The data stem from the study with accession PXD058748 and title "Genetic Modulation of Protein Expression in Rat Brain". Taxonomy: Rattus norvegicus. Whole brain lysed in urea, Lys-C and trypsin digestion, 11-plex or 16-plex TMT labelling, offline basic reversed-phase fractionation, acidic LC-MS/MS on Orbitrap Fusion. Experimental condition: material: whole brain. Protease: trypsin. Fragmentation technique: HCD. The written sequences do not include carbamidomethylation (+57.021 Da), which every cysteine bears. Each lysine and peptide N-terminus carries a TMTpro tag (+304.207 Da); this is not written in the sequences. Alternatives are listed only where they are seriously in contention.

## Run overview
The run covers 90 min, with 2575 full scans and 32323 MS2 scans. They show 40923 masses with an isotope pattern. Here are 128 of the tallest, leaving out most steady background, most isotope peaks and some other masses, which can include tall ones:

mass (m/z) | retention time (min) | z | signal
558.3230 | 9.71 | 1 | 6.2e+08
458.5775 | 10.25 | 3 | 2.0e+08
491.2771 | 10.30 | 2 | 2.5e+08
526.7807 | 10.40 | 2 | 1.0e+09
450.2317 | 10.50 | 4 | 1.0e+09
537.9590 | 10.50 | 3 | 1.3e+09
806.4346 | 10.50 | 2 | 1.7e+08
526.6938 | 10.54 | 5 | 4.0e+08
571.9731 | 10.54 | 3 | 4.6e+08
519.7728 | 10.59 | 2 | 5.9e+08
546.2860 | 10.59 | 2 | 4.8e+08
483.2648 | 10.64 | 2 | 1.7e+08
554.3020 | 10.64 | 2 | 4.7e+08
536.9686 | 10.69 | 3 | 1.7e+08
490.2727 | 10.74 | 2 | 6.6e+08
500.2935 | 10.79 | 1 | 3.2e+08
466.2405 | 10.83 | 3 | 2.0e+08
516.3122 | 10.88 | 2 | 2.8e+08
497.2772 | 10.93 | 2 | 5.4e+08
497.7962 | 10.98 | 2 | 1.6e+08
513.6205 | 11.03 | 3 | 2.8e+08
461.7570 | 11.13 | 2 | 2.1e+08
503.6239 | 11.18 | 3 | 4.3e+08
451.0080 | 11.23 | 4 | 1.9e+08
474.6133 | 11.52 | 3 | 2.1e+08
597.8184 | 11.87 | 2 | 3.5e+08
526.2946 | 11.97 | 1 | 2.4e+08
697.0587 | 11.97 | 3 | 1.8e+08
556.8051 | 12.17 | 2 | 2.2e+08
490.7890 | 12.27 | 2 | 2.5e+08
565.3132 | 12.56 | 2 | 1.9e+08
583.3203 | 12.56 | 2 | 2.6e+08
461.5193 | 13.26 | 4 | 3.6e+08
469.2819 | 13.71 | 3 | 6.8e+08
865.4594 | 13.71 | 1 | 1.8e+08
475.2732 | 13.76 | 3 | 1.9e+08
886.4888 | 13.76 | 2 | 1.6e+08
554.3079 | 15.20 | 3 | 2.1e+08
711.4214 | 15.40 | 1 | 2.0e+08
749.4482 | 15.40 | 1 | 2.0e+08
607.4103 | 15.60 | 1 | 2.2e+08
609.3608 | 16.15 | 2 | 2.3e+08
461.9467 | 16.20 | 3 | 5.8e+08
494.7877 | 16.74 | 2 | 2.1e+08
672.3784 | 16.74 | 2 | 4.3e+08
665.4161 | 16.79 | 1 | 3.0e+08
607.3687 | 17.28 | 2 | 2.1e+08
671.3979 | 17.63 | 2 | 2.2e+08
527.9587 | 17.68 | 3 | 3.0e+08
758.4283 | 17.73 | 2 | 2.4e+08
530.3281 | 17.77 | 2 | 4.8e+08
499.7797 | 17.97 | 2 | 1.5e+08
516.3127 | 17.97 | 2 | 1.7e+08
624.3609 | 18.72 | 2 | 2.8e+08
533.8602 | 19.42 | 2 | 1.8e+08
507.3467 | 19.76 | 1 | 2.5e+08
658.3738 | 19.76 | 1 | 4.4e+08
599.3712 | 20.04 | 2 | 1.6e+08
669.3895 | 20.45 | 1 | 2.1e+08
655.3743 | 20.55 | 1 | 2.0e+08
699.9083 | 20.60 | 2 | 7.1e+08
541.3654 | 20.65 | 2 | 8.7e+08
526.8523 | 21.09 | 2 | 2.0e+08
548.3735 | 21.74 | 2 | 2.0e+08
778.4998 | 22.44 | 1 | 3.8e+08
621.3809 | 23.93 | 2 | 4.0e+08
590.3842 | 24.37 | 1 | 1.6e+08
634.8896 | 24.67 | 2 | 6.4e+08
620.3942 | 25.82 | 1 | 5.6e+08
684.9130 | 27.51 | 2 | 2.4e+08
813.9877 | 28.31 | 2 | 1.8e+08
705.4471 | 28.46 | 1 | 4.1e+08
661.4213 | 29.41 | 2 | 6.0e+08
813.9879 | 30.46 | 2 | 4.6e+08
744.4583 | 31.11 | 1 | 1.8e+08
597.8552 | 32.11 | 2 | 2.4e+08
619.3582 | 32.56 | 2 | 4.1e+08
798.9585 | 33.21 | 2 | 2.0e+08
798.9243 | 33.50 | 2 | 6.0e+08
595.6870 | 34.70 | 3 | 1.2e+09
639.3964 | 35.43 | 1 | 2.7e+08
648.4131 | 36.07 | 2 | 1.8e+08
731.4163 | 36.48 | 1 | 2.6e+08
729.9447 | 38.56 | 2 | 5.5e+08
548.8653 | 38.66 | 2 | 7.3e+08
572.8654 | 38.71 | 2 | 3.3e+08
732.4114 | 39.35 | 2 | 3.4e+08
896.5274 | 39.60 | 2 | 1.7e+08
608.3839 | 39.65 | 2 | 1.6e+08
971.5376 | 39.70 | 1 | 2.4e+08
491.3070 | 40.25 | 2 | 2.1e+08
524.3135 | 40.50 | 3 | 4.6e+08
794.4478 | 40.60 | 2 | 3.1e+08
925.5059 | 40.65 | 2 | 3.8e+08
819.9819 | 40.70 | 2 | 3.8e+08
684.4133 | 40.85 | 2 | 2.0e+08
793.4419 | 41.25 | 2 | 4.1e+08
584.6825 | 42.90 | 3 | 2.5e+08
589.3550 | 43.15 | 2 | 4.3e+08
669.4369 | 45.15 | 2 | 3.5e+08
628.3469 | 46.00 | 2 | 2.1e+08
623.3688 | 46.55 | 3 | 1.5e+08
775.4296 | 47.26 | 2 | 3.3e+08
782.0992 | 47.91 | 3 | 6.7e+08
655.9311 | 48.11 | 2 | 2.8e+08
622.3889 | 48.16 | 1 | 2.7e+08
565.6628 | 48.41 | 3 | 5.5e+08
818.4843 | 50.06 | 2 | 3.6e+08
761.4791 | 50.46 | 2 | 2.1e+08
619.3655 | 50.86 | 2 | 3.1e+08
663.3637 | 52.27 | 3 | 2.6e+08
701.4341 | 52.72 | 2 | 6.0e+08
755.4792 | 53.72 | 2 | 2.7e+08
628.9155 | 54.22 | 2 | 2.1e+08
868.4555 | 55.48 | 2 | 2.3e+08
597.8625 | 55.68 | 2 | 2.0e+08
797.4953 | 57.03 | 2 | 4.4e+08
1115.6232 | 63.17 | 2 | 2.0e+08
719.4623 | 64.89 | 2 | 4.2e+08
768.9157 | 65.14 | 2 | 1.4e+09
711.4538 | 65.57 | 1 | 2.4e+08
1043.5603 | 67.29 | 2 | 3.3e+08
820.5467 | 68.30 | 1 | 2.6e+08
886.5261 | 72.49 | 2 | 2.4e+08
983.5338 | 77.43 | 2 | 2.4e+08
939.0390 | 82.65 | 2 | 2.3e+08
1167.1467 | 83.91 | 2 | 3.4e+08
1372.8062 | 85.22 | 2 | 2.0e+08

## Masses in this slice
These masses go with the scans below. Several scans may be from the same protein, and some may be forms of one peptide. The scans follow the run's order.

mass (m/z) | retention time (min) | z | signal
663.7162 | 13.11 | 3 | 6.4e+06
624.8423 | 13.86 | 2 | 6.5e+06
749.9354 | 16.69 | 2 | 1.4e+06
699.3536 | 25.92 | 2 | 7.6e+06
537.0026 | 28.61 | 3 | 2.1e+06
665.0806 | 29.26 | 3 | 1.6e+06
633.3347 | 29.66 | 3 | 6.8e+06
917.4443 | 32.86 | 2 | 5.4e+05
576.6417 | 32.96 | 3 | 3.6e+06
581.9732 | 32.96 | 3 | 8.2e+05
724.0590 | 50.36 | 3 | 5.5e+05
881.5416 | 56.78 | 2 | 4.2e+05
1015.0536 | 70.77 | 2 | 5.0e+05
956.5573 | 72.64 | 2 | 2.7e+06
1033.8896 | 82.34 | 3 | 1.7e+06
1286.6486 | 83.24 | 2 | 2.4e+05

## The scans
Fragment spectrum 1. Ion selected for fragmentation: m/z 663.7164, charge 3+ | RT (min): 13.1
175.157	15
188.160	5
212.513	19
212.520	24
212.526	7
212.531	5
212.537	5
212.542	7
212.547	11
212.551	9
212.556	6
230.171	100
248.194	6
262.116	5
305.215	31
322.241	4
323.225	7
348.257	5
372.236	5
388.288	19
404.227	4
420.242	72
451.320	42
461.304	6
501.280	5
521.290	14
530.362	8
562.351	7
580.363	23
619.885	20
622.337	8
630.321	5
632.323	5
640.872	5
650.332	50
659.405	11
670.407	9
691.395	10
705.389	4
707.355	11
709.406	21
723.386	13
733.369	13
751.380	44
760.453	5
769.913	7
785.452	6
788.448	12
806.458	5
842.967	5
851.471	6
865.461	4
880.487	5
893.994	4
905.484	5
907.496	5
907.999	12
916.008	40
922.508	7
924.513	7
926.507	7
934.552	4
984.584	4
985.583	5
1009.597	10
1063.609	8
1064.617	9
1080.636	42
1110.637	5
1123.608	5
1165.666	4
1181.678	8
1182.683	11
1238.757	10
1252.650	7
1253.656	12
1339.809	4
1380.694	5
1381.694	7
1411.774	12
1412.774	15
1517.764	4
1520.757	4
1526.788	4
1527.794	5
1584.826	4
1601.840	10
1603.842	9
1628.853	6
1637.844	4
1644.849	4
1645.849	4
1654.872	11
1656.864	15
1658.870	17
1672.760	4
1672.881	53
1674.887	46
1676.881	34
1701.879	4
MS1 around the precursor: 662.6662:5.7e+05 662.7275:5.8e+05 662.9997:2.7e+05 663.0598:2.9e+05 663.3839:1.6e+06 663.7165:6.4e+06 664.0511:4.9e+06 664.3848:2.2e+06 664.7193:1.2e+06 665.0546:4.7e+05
Match: DTETPKEEK (99%)
From: Brevican core protein (Bcan, P55068)
Assignments: tag ion at 305.215, b1 at 420.242, y1 at 451.320, b2 at 521.290, y2-H2O at 562.351, y2 at 580.363, y5 2+ at 619.885, a3 at 622.337, b3-H2O at 632.323, b6 2+ at 640.872, b3 at 650.332, internal PKE at 659.405, y6 2+ at 670.407, y3-H2O at 691.395, b7 2+ at 705.389, y3 at 709.406, a4 at 723.386, b4-H2O at 733.369, b4 at 751.380, internal ETPK at 760.453, b8 2+ at 769.913, y8 2+ at 785.452, internal PKEE at 788.448, y5 at 1238.757, y6 at 1339.809

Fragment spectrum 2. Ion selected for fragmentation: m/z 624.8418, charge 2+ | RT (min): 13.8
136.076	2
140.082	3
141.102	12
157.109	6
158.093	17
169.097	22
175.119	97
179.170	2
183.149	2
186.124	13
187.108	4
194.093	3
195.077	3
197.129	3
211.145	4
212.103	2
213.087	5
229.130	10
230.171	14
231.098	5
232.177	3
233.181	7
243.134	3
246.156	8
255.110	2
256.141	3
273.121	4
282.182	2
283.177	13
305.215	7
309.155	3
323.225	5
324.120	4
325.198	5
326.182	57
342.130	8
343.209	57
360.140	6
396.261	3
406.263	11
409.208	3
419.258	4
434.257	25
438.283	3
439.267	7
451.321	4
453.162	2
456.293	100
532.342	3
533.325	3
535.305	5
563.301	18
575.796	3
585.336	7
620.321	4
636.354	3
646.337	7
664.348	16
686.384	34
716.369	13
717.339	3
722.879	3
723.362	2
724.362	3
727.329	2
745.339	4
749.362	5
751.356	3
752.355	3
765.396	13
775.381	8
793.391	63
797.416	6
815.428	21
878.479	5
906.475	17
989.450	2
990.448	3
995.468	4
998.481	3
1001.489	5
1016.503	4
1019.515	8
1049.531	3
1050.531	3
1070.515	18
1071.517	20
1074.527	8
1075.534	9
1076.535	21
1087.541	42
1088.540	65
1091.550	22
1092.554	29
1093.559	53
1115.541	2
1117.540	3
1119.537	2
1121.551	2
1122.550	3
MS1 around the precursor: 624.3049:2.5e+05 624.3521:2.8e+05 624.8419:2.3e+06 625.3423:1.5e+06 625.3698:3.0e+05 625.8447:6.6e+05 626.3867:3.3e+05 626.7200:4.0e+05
Match: EETEIPAR (99%)
From: Caveolae-associated protein 3 (Cavin3, Q9Z1H9)
Assignments: internal PA-CO at 141.102, y1-H2O at 157.109, y1-NH3 at 158.093, internal PA at 169.097, y1 at 175.119, internal IP-CO at 183.149, internal IP at 211.145, internal ET-H2O at 213.087, y2-NH3 at 229.130, internal ET at 231.098, internal EI at 243.134, y2 at 246.156, internal IPA at 282.182, tag ion at 305.215, y3-H2O at 325.198, y3-NH3 at 326.182, internal ETE-H2O at 342.130, y3 at 343.209, internal ETE at 360.140, a1 at 406.263, b1 at 434.257, y4-H2O at 438.283, y4-NH3 at 439.267, y4 at 456.293, a2 at 535.305, b2 at 563.301, y5 at 585.336, a3 at 636.354, b3-H2O at 646.337, b3 at 664.348, y6 at 686.384, a4 at 765.396, b4-H2O at 775.381, b4 at 793.391, y7-H2O at 797.416, y7 at 815.428, a5 at 878.479, b5 at 906.475

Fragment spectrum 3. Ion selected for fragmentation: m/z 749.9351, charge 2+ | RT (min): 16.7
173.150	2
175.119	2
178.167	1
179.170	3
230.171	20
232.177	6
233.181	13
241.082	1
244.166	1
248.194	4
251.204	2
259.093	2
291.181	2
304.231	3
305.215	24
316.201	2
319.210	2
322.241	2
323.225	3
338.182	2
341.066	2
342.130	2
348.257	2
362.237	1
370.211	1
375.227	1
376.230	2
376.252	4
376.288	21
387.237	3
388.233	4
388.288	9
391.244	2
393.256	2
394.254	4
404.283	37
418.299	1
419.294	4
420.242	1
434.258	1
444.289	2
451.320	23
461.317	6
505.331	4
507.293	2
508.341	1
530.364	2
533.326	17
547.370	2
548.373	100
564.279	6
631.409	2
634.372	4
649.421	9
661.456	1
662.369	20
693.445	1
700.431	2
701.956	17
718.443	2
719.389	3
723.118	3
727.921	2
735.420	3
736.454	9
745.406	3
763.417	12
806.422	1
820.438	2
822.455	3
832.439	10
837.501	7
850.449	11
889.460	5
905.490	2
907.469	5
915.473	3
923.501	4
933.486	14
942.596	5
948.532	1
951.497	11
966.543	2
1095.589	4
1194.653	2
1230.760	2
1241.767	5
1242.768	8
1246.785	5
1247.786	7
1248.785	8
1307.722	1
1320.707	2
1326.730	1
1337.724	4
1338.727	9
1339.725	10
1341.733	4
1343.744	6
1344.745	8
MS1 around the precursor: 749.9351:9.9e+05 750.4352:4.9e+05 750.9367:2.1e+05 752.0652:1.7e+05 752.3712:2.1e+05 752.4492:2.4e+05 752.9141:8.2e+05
Match: VEETSTPK (99%)
From: Atrophin 1 (Atn1, A0ABK0M558)
Assignments: internal EE-H2O at 241.082, internal EE at 259.093, tag ion at 305.215, a1 at 376.288, b1 at 404.283, y1 at 451.320, a2 at 505.331, y2-H2O at 530.364, b2 at 533.326, y2 at 548.373, y3-H2O at 631.409, a3 at 634.372, y3 at 649.421, b3 at 662.369, y4-H2O at 718.443, a4 at 735.420, y4 at 736.454, b4-H2O at 745.406, b4 at 763.417, a5 at 822.455, b5-H2O at 832.439, y5 at 837.501, b5 at 850.449, a6 at 923.501, b6-H2O at 933.486, y6-H2O at 948.532, b6 at 951.497, y6 at 966.543, y7 at 1095.589

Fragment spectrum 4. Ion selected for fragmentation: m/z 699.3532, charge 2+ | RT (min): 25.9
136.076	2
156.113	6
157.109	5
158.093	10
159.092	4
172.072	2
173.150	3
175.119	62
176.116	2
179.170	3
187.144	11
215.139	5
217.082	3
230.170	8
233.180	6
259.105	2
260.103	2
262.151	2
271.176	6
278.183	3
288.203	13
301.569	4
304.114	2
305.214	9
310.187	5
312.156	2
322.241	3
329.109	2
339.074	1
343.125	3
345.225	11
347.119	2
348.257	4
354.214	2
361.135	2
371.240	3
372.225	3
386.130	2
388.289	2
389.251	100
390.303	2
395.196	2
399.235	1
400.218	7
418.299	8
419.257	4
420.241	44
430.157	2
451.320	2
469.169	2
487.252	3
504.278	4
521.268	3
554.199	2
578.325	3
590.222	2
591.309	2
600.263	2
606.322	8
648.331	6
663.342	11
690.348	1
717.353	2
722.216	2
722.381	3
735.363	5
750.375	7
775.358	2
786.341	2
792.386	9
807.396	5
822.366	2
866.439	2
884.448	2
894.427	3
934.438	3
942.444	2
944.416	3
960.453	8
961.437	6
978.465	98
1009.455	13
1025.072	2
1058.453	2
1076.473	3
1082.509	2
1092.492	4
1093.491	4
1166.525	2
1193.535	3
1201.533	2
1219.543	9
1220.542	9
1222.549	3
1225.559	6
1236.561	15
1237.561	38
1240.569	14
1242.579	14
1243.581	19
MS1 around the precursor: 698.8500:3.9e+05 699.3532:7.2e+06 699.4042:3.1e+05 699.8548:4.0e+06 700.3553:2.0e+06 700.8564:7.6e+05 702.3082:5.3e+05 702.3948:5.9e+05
Match: DWGSGSDTLR (99%)
From: Calcium-transporting ATPase (Atp2a3, A0ABK0LLV9)
Assignments: y1-H2O at 157.109, y1-NH3 at 158.093, immonium W at 159.092, y1 at 175.119, internal TL-CO at 187.144, internal TL at 215.139, internal DT at 217.082, y2-NH3 at 271.176, y2 at 288.203, internal SDT at 304.114, tag ion at 305.214, internal SGSD at 347.119, internal GSDT at 361.135, y3-H2O at 371.240, y3-NH3 at 372.225, y3 at 389.251, b1 at 420.241, y4-NH3 at 487.252, y4 at 504.278, a2 at 578.325, y5 at 591.309, b2 at 606.322, y6 at 648.331, b3 at 663.342, prec-H2O 2+ at 690.348, y7-H2O at 717.353, a4 at 722.381, y7 at 735.363, b4 at 750.375, y8-NH3 at 775.358, y8 at 792.386, b5 at 807.396, b6 at 894.427, y9-H2O at 960.453, y9-NH3 at 961.437, y9 at 978.465, b7 at 1009.455, b8-H2O at 1092.492, b8-H2O isotope at 1093.491

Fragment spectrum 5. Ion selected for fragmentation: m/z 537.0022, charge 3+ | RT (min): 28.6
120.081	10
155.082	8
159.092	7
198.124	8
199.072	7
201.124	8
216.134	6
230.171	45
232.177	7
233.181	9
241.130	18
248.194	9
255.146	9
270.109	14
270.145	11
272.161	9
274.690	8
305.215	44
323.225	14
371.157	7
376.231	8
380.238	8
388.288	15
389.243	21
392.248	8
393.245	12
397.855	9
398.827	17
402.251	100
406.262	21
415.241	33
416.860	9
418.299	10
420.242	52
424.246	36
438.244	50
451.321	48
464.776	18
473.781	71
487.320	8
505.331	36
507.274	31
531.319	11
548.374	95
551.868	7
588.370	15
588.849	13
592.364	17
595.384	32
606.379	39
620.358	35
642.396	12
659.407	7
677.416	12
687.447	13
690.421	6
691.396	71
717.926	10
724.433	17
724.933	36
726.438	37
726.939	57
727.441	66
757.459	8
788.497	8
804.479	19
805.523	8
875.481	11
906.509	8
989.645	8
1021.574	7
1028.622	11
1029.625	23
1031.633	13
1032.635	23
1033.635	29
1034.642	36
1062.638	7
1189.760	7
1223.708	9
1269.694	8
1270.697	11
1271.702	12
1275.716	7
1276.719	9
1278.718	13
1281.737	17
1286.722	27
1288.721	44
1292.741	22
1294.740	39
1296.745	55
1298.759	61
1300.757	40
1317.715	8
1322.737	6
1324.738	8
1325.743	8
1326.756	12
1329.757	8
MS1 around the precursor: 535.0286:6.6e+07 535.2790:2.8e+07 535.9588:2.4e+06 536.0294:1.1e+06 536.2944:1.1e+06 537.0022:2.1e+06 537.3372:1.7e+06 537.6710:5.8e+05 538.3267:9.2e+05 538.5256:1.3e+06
Match: DSLALTRPK (99%)
From: Sortilin-related receptor (Sorl1, P0DSP1)
Assignments: internal SLA at 272.161, y2 2+ at 274.690, tag ion at 305.215, a1 at 392.248, b1 at 420.242, y1 at 451.321, b2 at 507.274, b7 2+ at 531.319, y2 at 548.374, y7 2+ at 551.868, a3 at 592.364, y8 2+ at 595.384, b3 at 620.358, y3-NH3 at 687.447, b4 at 691.396, y4-NH3 at 788.497, b5 at 804.479, y4 at 805.523, y6 at 989.645, y8 at 1189.760

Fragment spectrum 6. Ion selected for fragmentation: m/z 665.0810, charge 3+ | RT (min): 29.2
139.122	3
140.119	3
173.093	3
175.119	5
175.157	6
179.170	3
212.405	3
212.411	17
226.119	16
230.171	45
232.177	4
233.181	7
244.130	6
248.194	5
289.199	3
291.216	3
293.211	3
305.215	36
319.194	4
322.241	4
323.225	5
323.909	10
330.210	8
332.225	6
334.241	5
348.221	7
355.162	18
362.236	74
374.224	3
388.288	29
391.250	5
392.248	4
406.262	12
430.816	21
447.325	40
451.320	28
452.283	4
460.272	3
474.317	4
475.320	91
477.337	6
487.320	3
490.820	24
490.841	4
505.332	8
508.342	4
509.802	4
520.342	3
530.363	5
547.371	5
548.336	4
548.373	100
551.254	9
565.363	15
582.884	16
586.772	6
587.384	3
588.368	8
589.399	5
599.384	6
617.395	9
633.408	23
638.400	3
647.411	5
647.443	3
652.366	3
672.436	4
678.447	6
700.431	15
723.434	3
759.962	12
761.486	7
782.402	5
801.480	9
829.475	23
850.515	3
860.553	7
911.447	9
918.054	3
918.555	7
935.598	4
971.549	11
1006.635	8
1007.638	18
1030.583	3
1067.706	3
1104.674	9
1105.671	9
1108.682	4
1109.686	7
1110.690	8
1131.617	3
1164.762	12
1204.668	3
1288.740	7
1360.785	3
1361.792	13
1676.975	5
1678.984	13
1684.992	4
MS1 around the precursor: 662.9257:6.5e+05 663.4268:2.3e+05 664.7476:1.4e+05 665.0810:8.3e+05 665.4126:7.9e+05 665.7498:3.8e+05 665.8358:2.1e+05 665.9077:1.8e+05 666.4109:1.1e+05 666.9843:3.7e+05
Match: GLPQEPSKPK (99%)
From: Neurofilament heavy polypeptide (Nefh, P16884)
Assignments: tag ion at 305.215, a1 at 334.241, internal PQE at 355.162, b1 at 362.236, a2 at 447.325, y1 at 451.320, b2 at 475.320, y3 2+ at 490.841, y2-H2O at 530.363, y2 at 548.373, y5 2+ at 582.884, internal PSK-H2O at 599.384, internal PSK at 617.395, y6-H2O 2+ at 638.400, y6 2+ at 647.411, a4 at 672.436, b4 at 700.431, b8 2+ at 723.434, y8 2+ at 759.962, a5 at 801.480, b5 at 829.475, internal PQEPSK at 971.549, y4 at 1067.706, y5 at 1164.762

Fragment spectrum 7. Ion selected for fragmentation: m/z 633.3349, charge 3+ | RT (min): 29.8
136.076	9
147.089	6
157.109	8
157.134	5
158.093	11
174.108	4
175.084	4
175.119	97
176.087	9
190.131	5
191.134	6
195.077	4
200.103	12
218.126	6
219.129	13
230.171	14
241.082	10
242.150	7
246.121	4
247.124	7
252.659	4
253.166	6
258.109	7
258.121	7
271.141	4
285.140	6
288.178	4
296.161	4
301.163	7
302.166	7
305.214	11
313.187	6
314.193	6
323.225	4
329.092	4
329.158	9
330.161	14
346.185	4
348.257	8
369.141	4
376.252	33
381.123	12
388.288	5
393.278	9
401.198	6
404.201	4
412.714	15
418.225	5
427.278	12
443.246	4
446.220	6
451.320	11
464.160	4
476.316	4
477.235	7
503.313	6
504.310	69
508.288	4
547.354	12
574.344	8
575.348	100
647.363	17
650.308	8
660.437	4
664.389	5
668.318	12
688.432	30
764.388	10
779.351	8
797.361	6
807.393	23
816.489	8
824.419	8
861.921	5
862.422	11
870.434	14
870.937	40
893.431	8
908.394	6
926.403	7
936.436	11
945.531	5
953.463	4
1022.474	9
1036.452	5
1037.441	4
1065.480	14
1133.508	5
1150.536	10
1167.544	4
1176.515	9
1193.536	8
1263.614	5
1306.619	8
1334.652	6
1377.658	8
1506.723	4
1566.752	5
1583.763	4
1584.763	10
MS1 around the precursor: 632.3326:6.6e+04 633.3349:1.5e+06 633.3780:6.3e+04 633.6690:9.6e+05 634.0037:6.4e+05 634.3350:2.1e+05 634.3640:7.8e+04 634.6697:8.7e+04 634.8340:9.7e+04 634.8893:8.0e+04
Match: AQALQEECGYLRR (99%)
From: Neurofilament heavy polypeptide (Nefh, P16884)
Assignments: immonium Y at 136.076, y1-H2O at 157.109, y1-NH3 at 158.093, y1 at 175.119, internal QA at 200.103, internal LQ at 242.150, internal QE at 258.109, tag ion at 305.214, internal QAL at 313.187, y2-NH3 at 314.193, a1 at 348.257, b1 at 376.252, internal CGY at 381.123, y6-NH3 2+ at 404.201, y6 2+ at 412.714, y3-NH3 at 427.278, a2 at 476.316, y7 2+ at 477.235, b2 at 504.310, a3 at 547.354, b3 at 575.348, y5-NH3 at 647.363, a4 at 660.437, y5 at 664.389, b4 at 688.432, y6-NH3 at 807.393, b5 at 816.489, y6 at 824.419, y7-NH3 at 936.436, b6 at 945.531, y7 at 953.463, y8-NH3 at 1065.480, y9-NH3 at 1193.536, y10-NH3 at 1306.619, y11-NH3 at 1377.658

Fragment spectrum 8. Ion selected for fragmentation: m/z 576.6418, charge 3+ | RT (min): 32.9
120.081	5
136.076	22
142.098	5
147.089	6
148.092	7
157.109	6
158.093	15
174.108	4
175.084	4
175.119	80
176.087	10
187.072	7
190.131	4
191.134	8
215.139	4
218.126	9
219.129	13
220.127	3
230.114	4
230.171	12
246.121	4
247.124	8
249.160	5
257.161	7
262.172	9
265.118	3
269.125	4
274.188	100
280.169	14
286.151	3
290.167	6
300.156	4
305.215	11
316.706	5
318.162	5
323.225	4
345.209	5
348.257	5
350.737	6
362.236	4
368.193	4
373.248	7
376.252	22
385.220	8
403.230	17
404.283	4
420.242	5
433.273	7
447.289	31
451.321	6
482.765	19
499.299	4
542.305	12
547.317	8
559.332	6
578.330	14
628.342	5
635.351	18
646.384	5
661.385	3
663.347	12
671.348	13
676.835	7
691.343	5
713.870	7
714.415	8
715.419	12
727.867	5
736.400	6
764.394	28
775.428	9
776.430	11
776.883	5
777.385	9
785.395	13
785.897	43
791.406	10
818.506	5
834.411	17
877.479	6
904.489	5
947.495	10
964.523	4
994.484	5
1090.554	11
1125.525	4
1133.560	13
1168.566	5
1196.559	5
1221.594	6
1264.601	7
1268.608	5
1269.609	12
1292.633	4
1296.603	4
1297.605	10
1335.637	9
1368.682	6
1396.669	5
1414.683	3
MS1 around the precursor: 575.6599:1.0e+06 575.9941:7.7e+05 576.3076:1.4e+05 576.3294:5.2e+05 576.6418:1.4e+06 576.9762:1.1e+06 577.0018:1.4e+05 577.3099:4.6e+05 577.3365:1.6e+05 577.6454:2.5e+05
Match: AAMGELYEREVR (99%)
From: Neurofilament heavy polypeptide (Nefh, P16884)
Assignments: immonium Y at 136.076, y1-H2O at 157.109, y1-NH3 at 158.093, y1 at 175.119, internal GE at 187.072, y2-NH3 at 257.161, y2 at 274.188, y4 2+ at 280.169, internal ER at 286.151, internal GEL at 300.156, tag ion at 305.215, a1 at 348.257, b1 at 376.252, y3-H2O at 385.220, y3 at 403.230, b2 at 447.289, y7 2+ at 482.765, y4-NH3 at 542.305, y4 at 559.332, b3 at 578.330, b4 at 635.351, b9 2+ at 663.347, y5-NH3 at 671.348, y11 2+ at 676.835, b10 2+ at 727.867, a5 at 736.400, b5 at 764.394, y6-NH3 at 834.411, b6 at 877.479, y7-NH3 at 947.495, y7 at 964.523, y9-NH3 at 1133.560, y10-NH3 at 1264.601, y11-NH3 at 1335.637

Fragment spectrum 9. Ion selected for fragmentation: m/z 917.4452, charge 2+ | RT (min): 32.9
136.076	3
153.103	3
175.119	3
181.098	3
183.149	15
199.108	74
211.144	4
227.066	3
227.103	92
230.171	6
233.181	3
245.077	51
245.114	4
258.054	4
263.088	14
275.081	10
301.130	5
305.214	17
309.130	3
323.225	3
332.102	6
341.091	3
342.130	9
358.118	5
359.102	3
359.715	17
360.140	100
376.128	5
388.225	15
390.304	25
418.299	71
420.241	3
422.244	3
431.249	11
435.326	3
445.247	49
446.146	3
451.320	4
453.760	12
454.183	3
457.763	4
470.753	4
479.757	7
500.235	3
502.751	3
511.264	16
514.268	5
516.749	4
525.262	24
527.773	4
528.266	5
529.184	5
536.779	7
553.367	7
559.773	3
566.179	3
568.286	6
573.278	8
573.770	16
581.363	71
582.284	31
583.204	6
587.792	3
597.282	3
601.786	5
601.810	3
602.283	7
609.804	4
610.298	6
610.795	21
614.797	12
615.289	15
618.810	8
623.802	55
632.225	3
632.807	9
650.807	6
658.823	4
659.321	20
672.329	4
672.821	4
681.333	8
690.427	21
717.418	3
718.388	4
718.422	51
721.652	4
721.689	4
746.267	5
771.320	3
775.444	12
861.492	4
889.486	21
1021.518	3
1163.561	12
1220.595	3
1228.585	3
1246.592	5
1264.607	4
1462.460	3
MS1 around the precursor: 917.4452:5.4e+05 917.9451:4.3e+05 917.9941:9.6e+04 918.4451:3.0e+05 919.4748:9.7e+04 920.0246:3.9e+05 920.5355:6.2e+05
Match: IYHGNCNTPIPED (99%)
From: Xyloside xylosyltransferase 1 (Xxylt1, D4ADL7)
Assignments: immonium Y at 136.076, internal TP-H2O at 181.098, internal PI-CO at 183.149, internal TP at 199.108, internal PI at 211.144, internal PE at 227.103, y2-H2O at 245.077, y2 at 263.088, internal NC at 275.081, internal YH at 301.130, tag ion at 305.214, internal HGN at 309.130, internal GNC at 332.102, y3-H2O at 342.130, internal CNT-H2O at 358.118, y3 at 360.140, internal CNT at 376.128, a1 at 390.304, b1 at 418.299, internal GNCN at 446.146, b6-NH3 2+ at 516.749, b6 2+ at 525.262, a2 at 553.367, b7-H2O 2+ at 573.278, b7-NH3 2+ at 573.770, b2 at 581.363, b7 2+ at 582.284, b8-H2O 2+ at 623.802, b8 2+ at 632.807, b9-H2O 2+ at 672.329, b9-NH3 2+ at 672.821, b9 2+ at 681.333, a3 at 690.427, b3 at 718.422, b4 at 775.444, a5 at 861.492, b5 at 889.486, b7 at 1163.561, b8-H2O at 1246.592, b8 at 1264.607

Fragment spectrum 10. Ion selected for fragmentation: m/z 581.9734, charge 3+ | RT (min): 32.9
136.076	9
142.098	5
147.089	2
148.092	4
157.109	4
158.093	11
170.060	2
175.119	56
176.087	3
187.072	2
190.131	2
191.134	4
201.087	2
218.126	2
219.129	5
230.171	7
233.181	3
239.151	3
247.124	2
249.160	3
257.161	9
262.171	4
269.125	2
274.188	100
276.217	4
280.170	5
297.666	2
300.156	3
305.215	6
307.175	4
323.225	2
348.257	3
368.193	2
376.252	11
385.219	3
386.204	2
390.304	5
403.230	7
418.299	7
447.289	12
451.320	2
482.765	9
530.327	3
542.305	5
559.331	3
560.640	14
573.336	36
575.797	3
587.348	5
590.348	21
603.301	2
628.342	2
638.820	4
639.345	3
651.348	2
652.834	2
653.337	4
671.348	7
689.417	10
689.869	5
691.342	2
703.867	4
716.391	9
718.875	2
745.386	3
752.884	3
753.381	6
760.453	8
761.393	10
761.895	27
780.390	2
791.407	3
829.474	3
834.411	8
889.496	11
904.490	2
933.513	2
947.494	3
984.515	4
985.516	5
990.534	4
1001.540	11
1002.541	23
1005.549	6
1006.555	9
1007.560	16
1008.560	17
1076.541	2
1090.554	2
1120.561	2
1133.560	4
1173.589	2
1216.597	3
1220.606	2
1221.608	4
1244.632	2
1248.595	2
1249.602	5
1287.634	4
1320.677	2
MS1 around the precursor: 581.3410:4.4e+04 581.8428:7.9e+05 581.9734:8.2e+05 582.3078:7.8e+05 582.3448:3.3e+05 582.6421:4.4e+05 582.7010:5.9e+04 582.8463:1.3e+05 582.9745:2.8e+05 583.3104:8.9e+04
Against scan 8, the neutral mass is about 15.99 Da heavier. Shared peaks include scan 8's b1, b2, y1, y2, y3, y4, y4 2+ and y7 2+. Shifted by that mass, divided by the ion's charge: scan 8's b4 to 651.348, b5 to 780.390, b9 2+ to 671.348.
Match: AAM(+15.99)GELYEREVR (99%)
From: Neurofilament heavy polypeptide (Nefh, P16884)
Assignments: immonium Y at 136.076, y1-H2O at 157.109, y1-NH3 at 158.093, y1 at 175.119, y2-NH3 at 257.161, y2 at 274.188, y4 2+ at 280.170, internal GEL at 300.156, tag ion at 305.215, a1 at 348.257, b1 at 376.252, y3-H2O at 385.219, y3-NH3 at 386.204, y3 at 403.230, b2 at 447.289, y7 2+ at 482.765, b3-CH4SO at 530.327, y4-NH3 at 542.305, y4 at 559.331, prec-CH4SO 3+ at 560.640, y9 2+ at 575.797, b4-CH4SO at 587.348, b4 at 651.348, b9 2+ at 671.348, b5-CH4SO at 716.391, b5 at 780.390, b6-CH4SO at 829.474, y6-NH3 at 834.411, y7-NH3 at 947.494, y8-NH3 at 1076.541, y9-NH3 at 1133.560

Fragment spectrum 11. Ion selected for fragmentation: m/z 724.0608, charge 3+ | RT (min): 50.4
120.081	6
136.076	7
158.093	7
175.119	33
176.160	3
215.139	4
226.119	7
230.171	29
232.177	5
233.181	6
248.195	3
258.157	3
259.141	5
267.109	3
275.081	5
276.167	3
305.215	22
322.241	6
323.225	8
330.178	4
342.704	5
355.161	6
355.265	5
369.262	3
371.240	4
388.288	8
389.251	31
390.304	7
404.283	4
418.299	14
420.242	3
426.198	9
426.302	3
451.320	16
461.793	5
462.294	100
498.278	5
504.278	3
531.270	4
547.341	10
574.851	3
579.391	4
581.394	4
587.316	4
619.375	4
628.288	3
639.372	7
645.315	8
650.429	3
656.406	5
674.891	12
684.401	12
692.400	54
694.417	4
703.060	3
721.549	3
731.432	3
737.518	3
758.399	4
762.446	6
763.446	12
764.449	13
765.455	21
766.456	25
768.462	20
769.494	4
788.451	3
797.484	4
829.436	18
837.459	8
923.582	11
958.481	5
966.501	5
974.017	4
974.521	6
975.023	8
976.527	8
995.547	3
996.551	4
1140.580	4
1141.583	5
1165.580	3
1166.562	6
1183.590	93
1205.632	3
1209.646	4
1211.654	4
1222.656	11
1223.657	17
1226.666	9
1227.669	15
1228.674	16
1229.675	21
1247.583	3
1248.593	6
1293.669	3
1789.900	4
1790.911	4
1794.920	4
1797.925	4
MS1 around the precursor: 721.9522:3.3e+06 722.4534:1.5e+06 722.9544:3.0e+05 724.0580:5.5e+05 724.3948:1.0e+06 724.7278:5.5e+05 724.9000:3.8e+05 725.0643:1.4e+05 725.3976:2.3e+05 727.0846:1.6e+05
Match: KADPQEAINCLM(+15.99)R (99%)
From: Alpha-soluble NSF attachment protein (Napa, P54921)
Assignments: y1-NH3 at 158.093, y1 at 175.119, y2-CH4SO at 258.157, tag ion at 305.215, y5 2+ at 355.161, b1 2+ at 369.262, y3-CH4SO at 371.240, b3 2+ at 462.294, y4-CH4SO at 531.270, b5 2+ at 574.851, b6 2+ at 639.372, y5-CH4SO at 645.315, b7 2+ at 674.891, b8 2+ at 731.432, b1 at 737.518, y6-CH4SO at 758.399, b9 2+ at 788.451, y7-CH4SO at 829.436, b3 at 923.582, y8-CH4SO at 958.481, y10-CH4SO at 1183.590, y10 at 1247.583

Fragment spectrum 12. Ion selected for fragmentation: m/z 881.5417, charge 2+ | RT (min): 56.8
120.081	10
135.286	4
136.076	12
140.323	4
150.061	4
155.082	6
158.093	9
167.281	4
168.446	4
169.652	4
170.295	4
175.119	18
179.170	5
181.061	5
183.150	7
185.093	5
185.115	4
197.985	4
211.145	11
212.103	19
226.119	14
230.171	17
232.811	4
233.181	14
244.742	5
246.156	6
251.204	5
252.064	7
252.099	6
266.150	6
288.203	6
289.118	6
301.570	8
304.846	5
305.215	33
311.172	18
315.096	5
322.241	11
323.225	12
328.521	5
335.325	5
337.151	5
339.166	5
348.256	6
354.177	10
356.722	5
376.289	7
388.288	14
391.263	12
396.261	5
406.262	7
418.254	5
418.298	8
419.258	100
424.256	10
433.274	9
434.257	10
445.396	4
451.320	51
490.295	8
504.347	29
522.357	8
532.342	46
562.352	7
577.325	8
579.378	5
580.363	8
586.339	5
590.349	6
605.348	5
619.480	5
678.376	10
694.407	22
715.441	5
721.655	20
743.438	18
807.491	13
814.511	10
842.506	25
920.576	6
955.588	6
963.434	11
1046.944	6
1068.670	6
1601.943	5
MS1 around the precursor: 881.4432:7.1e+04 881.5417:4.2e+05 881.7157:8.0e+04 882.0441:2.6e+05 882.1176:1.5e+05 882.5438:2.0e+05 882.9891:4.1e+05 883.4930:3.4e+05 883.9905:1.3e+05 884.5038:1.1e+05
Match: NLPNVIINEK (99%)
From: UTP14A small subunit processome component (Utp14a, A0A8I6AJ81)
Assignments: tag ion at 305.215, internal PNV at 311.172, a1 at 391.263, b1 at 419.258, internal LPNV at 424.256, y1 at 451.320, a2 at 504.347, b2 at 532.342, y2-H2O at 562.352, y2 at 580.363, y3 at 694.407, a4 at 715.441, b4 at 743.438, y4 at 807.491, a5 at 814.511, b5 at 842.506, y5 at 920.576, b6 at 955.588, b7 at 1068.670

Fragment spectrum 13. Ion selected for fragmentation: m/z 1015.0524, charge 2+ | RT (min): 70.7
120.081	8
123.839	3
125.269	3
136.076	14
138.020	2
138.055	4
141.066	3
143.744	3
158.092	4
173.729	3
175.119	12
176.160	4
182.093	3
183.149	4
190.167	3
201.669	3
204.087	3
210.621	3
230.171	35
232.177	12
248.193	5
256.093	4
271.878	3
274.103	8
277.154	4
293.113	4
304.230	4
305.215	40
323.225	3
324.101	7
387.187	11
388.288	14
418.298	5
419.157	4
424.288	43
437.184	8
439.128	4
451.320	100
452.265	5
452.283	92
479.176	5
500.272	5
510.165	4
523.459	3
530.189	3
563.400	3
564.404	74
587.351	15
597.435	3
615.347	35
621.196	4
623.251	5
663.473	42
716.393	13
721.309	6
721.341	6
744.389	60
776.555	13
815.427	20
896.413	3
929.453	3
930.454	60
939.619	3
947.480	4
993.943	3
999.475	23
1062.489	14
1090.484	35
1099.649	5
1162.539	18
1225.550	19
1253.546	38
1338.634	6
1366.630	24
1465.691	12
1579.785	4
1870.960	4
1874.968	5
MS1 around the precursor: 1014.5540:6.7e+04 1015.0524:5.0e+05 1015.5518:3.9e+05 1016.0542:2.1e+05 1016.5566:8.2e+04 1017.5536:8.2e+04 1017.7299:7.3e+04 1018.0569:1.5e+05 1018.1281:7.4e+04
Match: FYEADCYIVLK (99%)
From: Protein flightless-1 homolog (Flii, Q5RKI5)
Assignments: immonium F at 120.081, immonium Y at 136.076, internal YI at 277.154, internal YE at 293.113, tag ion at 305.215, internal CY at 324.101, a1 at 424.288, internal CYI at 437.184, internal DCY at 439.128, y1 at 451.320, b1 at 452.283, internal YEAD at 479.176, internal ADCY at 510.165, y2 at 564.404, a2 at 587.351, b2 at 615.347, y3 at 663.473, a3 at 716.393, b3 at 744.389, y4 at 776.555, b4 at 815.427, b5 at 930.454, y5 at 939.619, a6 at 1062.489, b6 at 1090.484, y6 at 1099.649, a7 at 1225.550, b7 at 1253.546, a8 at 1338.634, b8 at 1366.630, b9 at 1465.691

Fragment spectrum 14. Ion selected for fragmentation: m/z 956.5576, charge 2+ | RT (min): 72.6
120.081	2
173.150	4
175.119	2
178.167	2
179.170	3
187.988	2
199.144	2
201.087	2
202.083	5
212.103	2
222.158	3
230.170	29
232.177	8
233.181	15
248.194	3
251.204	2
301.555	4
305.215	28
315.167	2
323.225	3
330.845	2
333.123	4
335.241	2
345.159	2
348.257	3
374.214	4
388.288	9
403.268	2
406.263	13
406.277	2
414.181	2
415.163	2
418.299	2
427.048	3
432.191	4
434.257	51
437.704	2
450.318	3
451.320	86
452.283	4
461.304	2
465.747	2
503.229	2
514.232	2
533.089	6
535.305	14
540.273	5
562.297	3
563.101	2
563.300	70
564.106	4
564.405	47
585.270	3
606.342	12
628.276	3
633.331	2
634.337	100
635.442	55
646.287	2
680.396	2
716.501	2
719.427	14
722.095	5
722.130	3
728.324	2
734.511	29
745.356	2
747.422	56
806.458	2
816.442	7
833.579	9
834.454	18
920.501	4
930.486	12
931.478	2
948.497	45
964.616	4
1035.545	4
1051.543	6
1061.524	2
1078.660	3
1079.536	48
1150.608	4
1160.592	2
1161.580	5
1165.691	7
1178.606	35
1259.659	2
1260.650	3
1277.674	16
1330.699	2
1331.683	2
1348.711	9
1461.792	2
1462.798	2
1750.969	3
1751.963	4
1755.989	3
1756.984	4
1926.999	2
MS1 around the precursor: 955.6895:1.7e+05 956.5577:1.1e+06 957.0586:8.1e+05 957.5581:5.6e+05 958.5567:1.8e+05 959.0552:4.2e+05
Match: EEAISNMVVALK (99%)
From: Acetyl-CoA carboxylase 1 (Acaca, P11497)
Assignments: internal VV at 199.144, internal EA at 201.087, internal SN at 202.083, tag ion at 305.215, internal ISN at 315.167, internal SNM at 333.123, internal NMV at 345.159, a1 at 406.263, internal SNMV at 432.191, b1 at 434.257, y1 at 451.320, a2 at 535.305, b2 at 563.300, y2 at 564.405, a3 at 606.342, b3 at 634.337, y3 at 635.442, y4-H2O at 716.501, a4 at 719.427, y4 at 734.511, b4 at 747.422, a5 at 806.458, b5-H2O at 816.442, y5 at 833.579, b5 at 834.454, a6 at 920.501, b6-H2O at 930.486, b6-NH3 at 931.478, b6 at 948.497, y6 at 964.616, a7 at 1051.543, b7-H2O at 1061.524, y7 at 1078.660, b7 at 1079.536, a8 at 1150.608, b8-H2O at 1160.592, b8-NH3 at 1161.580, y8 at 1165.691, b8 at 1178.606, b9-H2O at 1259.659, b9-NH3 at 1260.650, b9 at 1277.674, b10-H2O at 1330.699, b10-NH3 at 1331.683, b10 at 1348.711, b11 at 1461.792, b11 isotope at 1462.798

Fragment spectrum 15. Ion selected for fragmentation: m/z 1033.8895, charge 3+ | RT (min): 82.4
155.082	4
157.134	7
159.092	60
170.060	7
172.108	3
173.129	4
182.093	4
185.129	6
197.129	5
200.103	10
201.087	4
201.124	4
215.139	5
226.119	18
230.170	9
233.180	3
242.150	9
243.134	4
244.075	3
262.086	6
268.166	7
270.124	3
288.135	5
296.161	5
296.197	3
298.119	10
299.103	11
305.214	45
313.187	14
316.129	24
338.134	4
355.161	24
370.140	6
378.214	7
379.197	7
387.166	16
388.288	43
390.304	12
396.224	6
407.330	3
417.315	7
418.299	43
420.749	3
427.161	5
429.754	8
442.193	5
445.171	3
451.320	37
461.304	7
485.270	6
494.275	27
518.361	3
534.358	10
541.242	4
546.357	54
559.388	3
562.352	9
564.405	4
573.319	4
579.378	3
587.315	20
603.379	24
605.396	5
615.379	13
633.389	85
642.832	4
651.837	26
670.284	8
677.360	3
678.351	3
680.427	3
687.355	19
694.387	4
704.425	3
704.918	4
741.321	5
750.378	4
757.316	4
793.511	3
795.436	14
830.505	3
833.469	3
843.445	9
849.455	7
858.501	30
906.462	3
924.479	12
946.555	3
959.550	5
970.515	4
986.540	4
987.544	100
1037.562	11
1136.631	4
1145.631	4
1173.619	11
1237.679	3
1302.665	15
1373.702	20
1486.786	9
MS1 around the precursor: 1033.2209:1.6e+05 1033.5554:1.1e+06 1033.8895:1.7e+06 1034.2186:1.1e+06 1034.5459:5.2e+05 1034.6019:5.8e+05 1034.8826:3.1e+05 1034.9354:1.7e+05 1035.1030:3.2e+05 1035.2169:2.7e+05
Match: IQSPQEWEAIQALTVLETCM(+15.99)K (99%)
From: Golgi associated, gamma adaptin ear containing, ARF binding protein 1 (Gga1, A0A8I6GLY6)
Assignments: internal AI-CO at 157.134, immonium W at 159.092, internal QA-CO at 172.108, internal TV-CO at 173.129, internal AI at 185.129, internal LT-H2O at 197.129, internal QA at 200.103, internal EA at 201.087, internal TV at 201.124, internal LT at 215.139, internal PQ at 226.119, internal IQ at 242.150, internal LE at 243.134, internal TC-H2O at 244.075, internal TC at 262.086, internal EW-CO at 288.135, internal EW-H2O at 298.119, tag ion at 305.214, internal AIQ at 313.187, internal EW at 316.129, internal PQE at 355.161, internal WEA at 387.166, a1 at 390.304, b1 at 418.299, internal EWE-H2O at 427.161, internal SPQE at 442.193, internal EWE at 445.171, y1 at 451.320, a2 at 518.361, y2-CH4SO at 534.358, internal PQEW at 541.242, b2 at 546.357, a3 at 605.396, b3-H2O at 615.379, b3 at 633.389, y8-NH3 2+ at 642.832, internal PQEWE at 670.284, y3-CH4SO at 694.387, internal PQEWEA at 741.321, y4-CH4SO at 795.436, a5 at 830.505, b5 at 858.501, y5-CH4SO at 924.479, a6 at 959.550, b6-NH3 at 970.515, b6 at 987.544, y6-CH4SO at 1037.562, y7-CH4SO at 1136.631, a7 at 1145.631, b7 at 1173.619, y8-CH4SO at 1237.679, b8 at 1302.665, b9 at 1373.702, b10 at 1486.786

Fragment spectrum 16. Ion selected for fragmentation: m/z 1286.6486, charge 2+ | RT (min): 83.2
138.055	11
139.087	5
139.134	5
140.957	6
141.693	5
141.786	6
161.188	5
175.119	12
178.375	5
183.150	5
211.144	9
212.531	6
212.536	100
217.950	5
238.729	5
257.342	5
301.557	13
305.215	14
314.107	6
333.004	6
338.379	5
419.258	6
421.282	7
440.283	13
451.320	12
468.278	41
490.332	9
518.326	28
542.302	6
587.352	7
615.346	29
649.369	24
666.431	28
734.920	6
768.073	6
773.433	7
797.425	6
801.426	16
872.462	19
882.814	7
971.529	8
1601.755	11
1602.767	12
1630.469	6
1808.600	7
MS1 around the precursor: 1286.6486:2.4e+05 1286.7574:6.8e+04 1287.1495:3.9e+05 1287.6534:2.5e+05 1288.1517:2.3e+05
Match: YFWAVPEGEFSCEPPLIAR (90%)
From: Leucine-rich repeat and fibronectin type-III domain-containing protein 4 (Lrfn4, D4ABX8)
Assignments: y1 at 175.119, tag ion at 305.215, internal PPLI at 421.282, a1 at 440.283, b1 at 468.278, a2 at 587.352, b2 at 615.346, y6 at 666.431, a3 at 773.433, b3 at 801.426, b4 at 872.462, b5 at 971.529, y14 at 1601.755, y14 isotope at 1602.767

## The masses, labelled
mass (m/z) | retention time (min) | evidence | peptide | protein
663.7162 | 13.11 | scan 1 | DTETPKEEK | Bcan
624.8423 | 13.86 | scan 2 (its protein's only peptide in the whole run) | EETEIPAR | Cavin3 (rests on one peptide)
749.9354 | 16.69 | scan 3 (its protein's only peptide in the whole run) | VEETSTPK | Atn1 (rests on one peptide)
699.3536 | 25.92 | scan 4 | DWGSGSDTLR | Atp2a3
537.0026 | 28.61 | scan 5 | DSLALTRPK | Sorl1
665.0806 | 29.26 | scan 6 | GLPQEPSKPK | Nefh
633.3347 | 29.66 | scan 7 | AQALQEECGYLRR | Nefh
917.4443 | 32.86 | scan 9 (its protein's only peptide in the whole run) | IYHGNCNTPIPED | Xxylt1 (rests on one peptide)
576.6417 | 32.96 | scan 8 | AAMGELYEREVR | Nefh
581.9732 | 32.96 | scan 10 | AAM(+15.99)GELYEREVR | Nefh
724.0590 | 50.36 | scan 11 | KADPQEAINCLM(+15.99)R | Napa
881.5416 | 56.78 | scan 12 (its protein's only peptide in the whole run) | NLPNVIINEK | Utp14a (rests on one peptide)
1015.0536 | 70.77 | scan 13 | FYEADCYIVLK | Flii
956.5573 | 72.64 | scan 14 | EEAISNMVVALK | Acaca
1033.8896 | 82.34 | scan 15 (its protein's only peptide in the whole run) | IQSPQEWEAIQALTVLETCM(+15.99)K | Gga1 (rests on one peptide)
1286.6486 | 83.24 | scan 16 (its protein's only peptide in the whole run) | YFWAVPEGEFSCEPPLIAR | Lrfn4 (rests on one peptide)

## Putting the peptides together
- Scans 6, 7, 8 and 10: 3 peptides of Neurofilament heavy polypeptide (Nefh, P16884). These scans cover residues 136-147, 216-228 and 1032-1041 of its 1072 residues.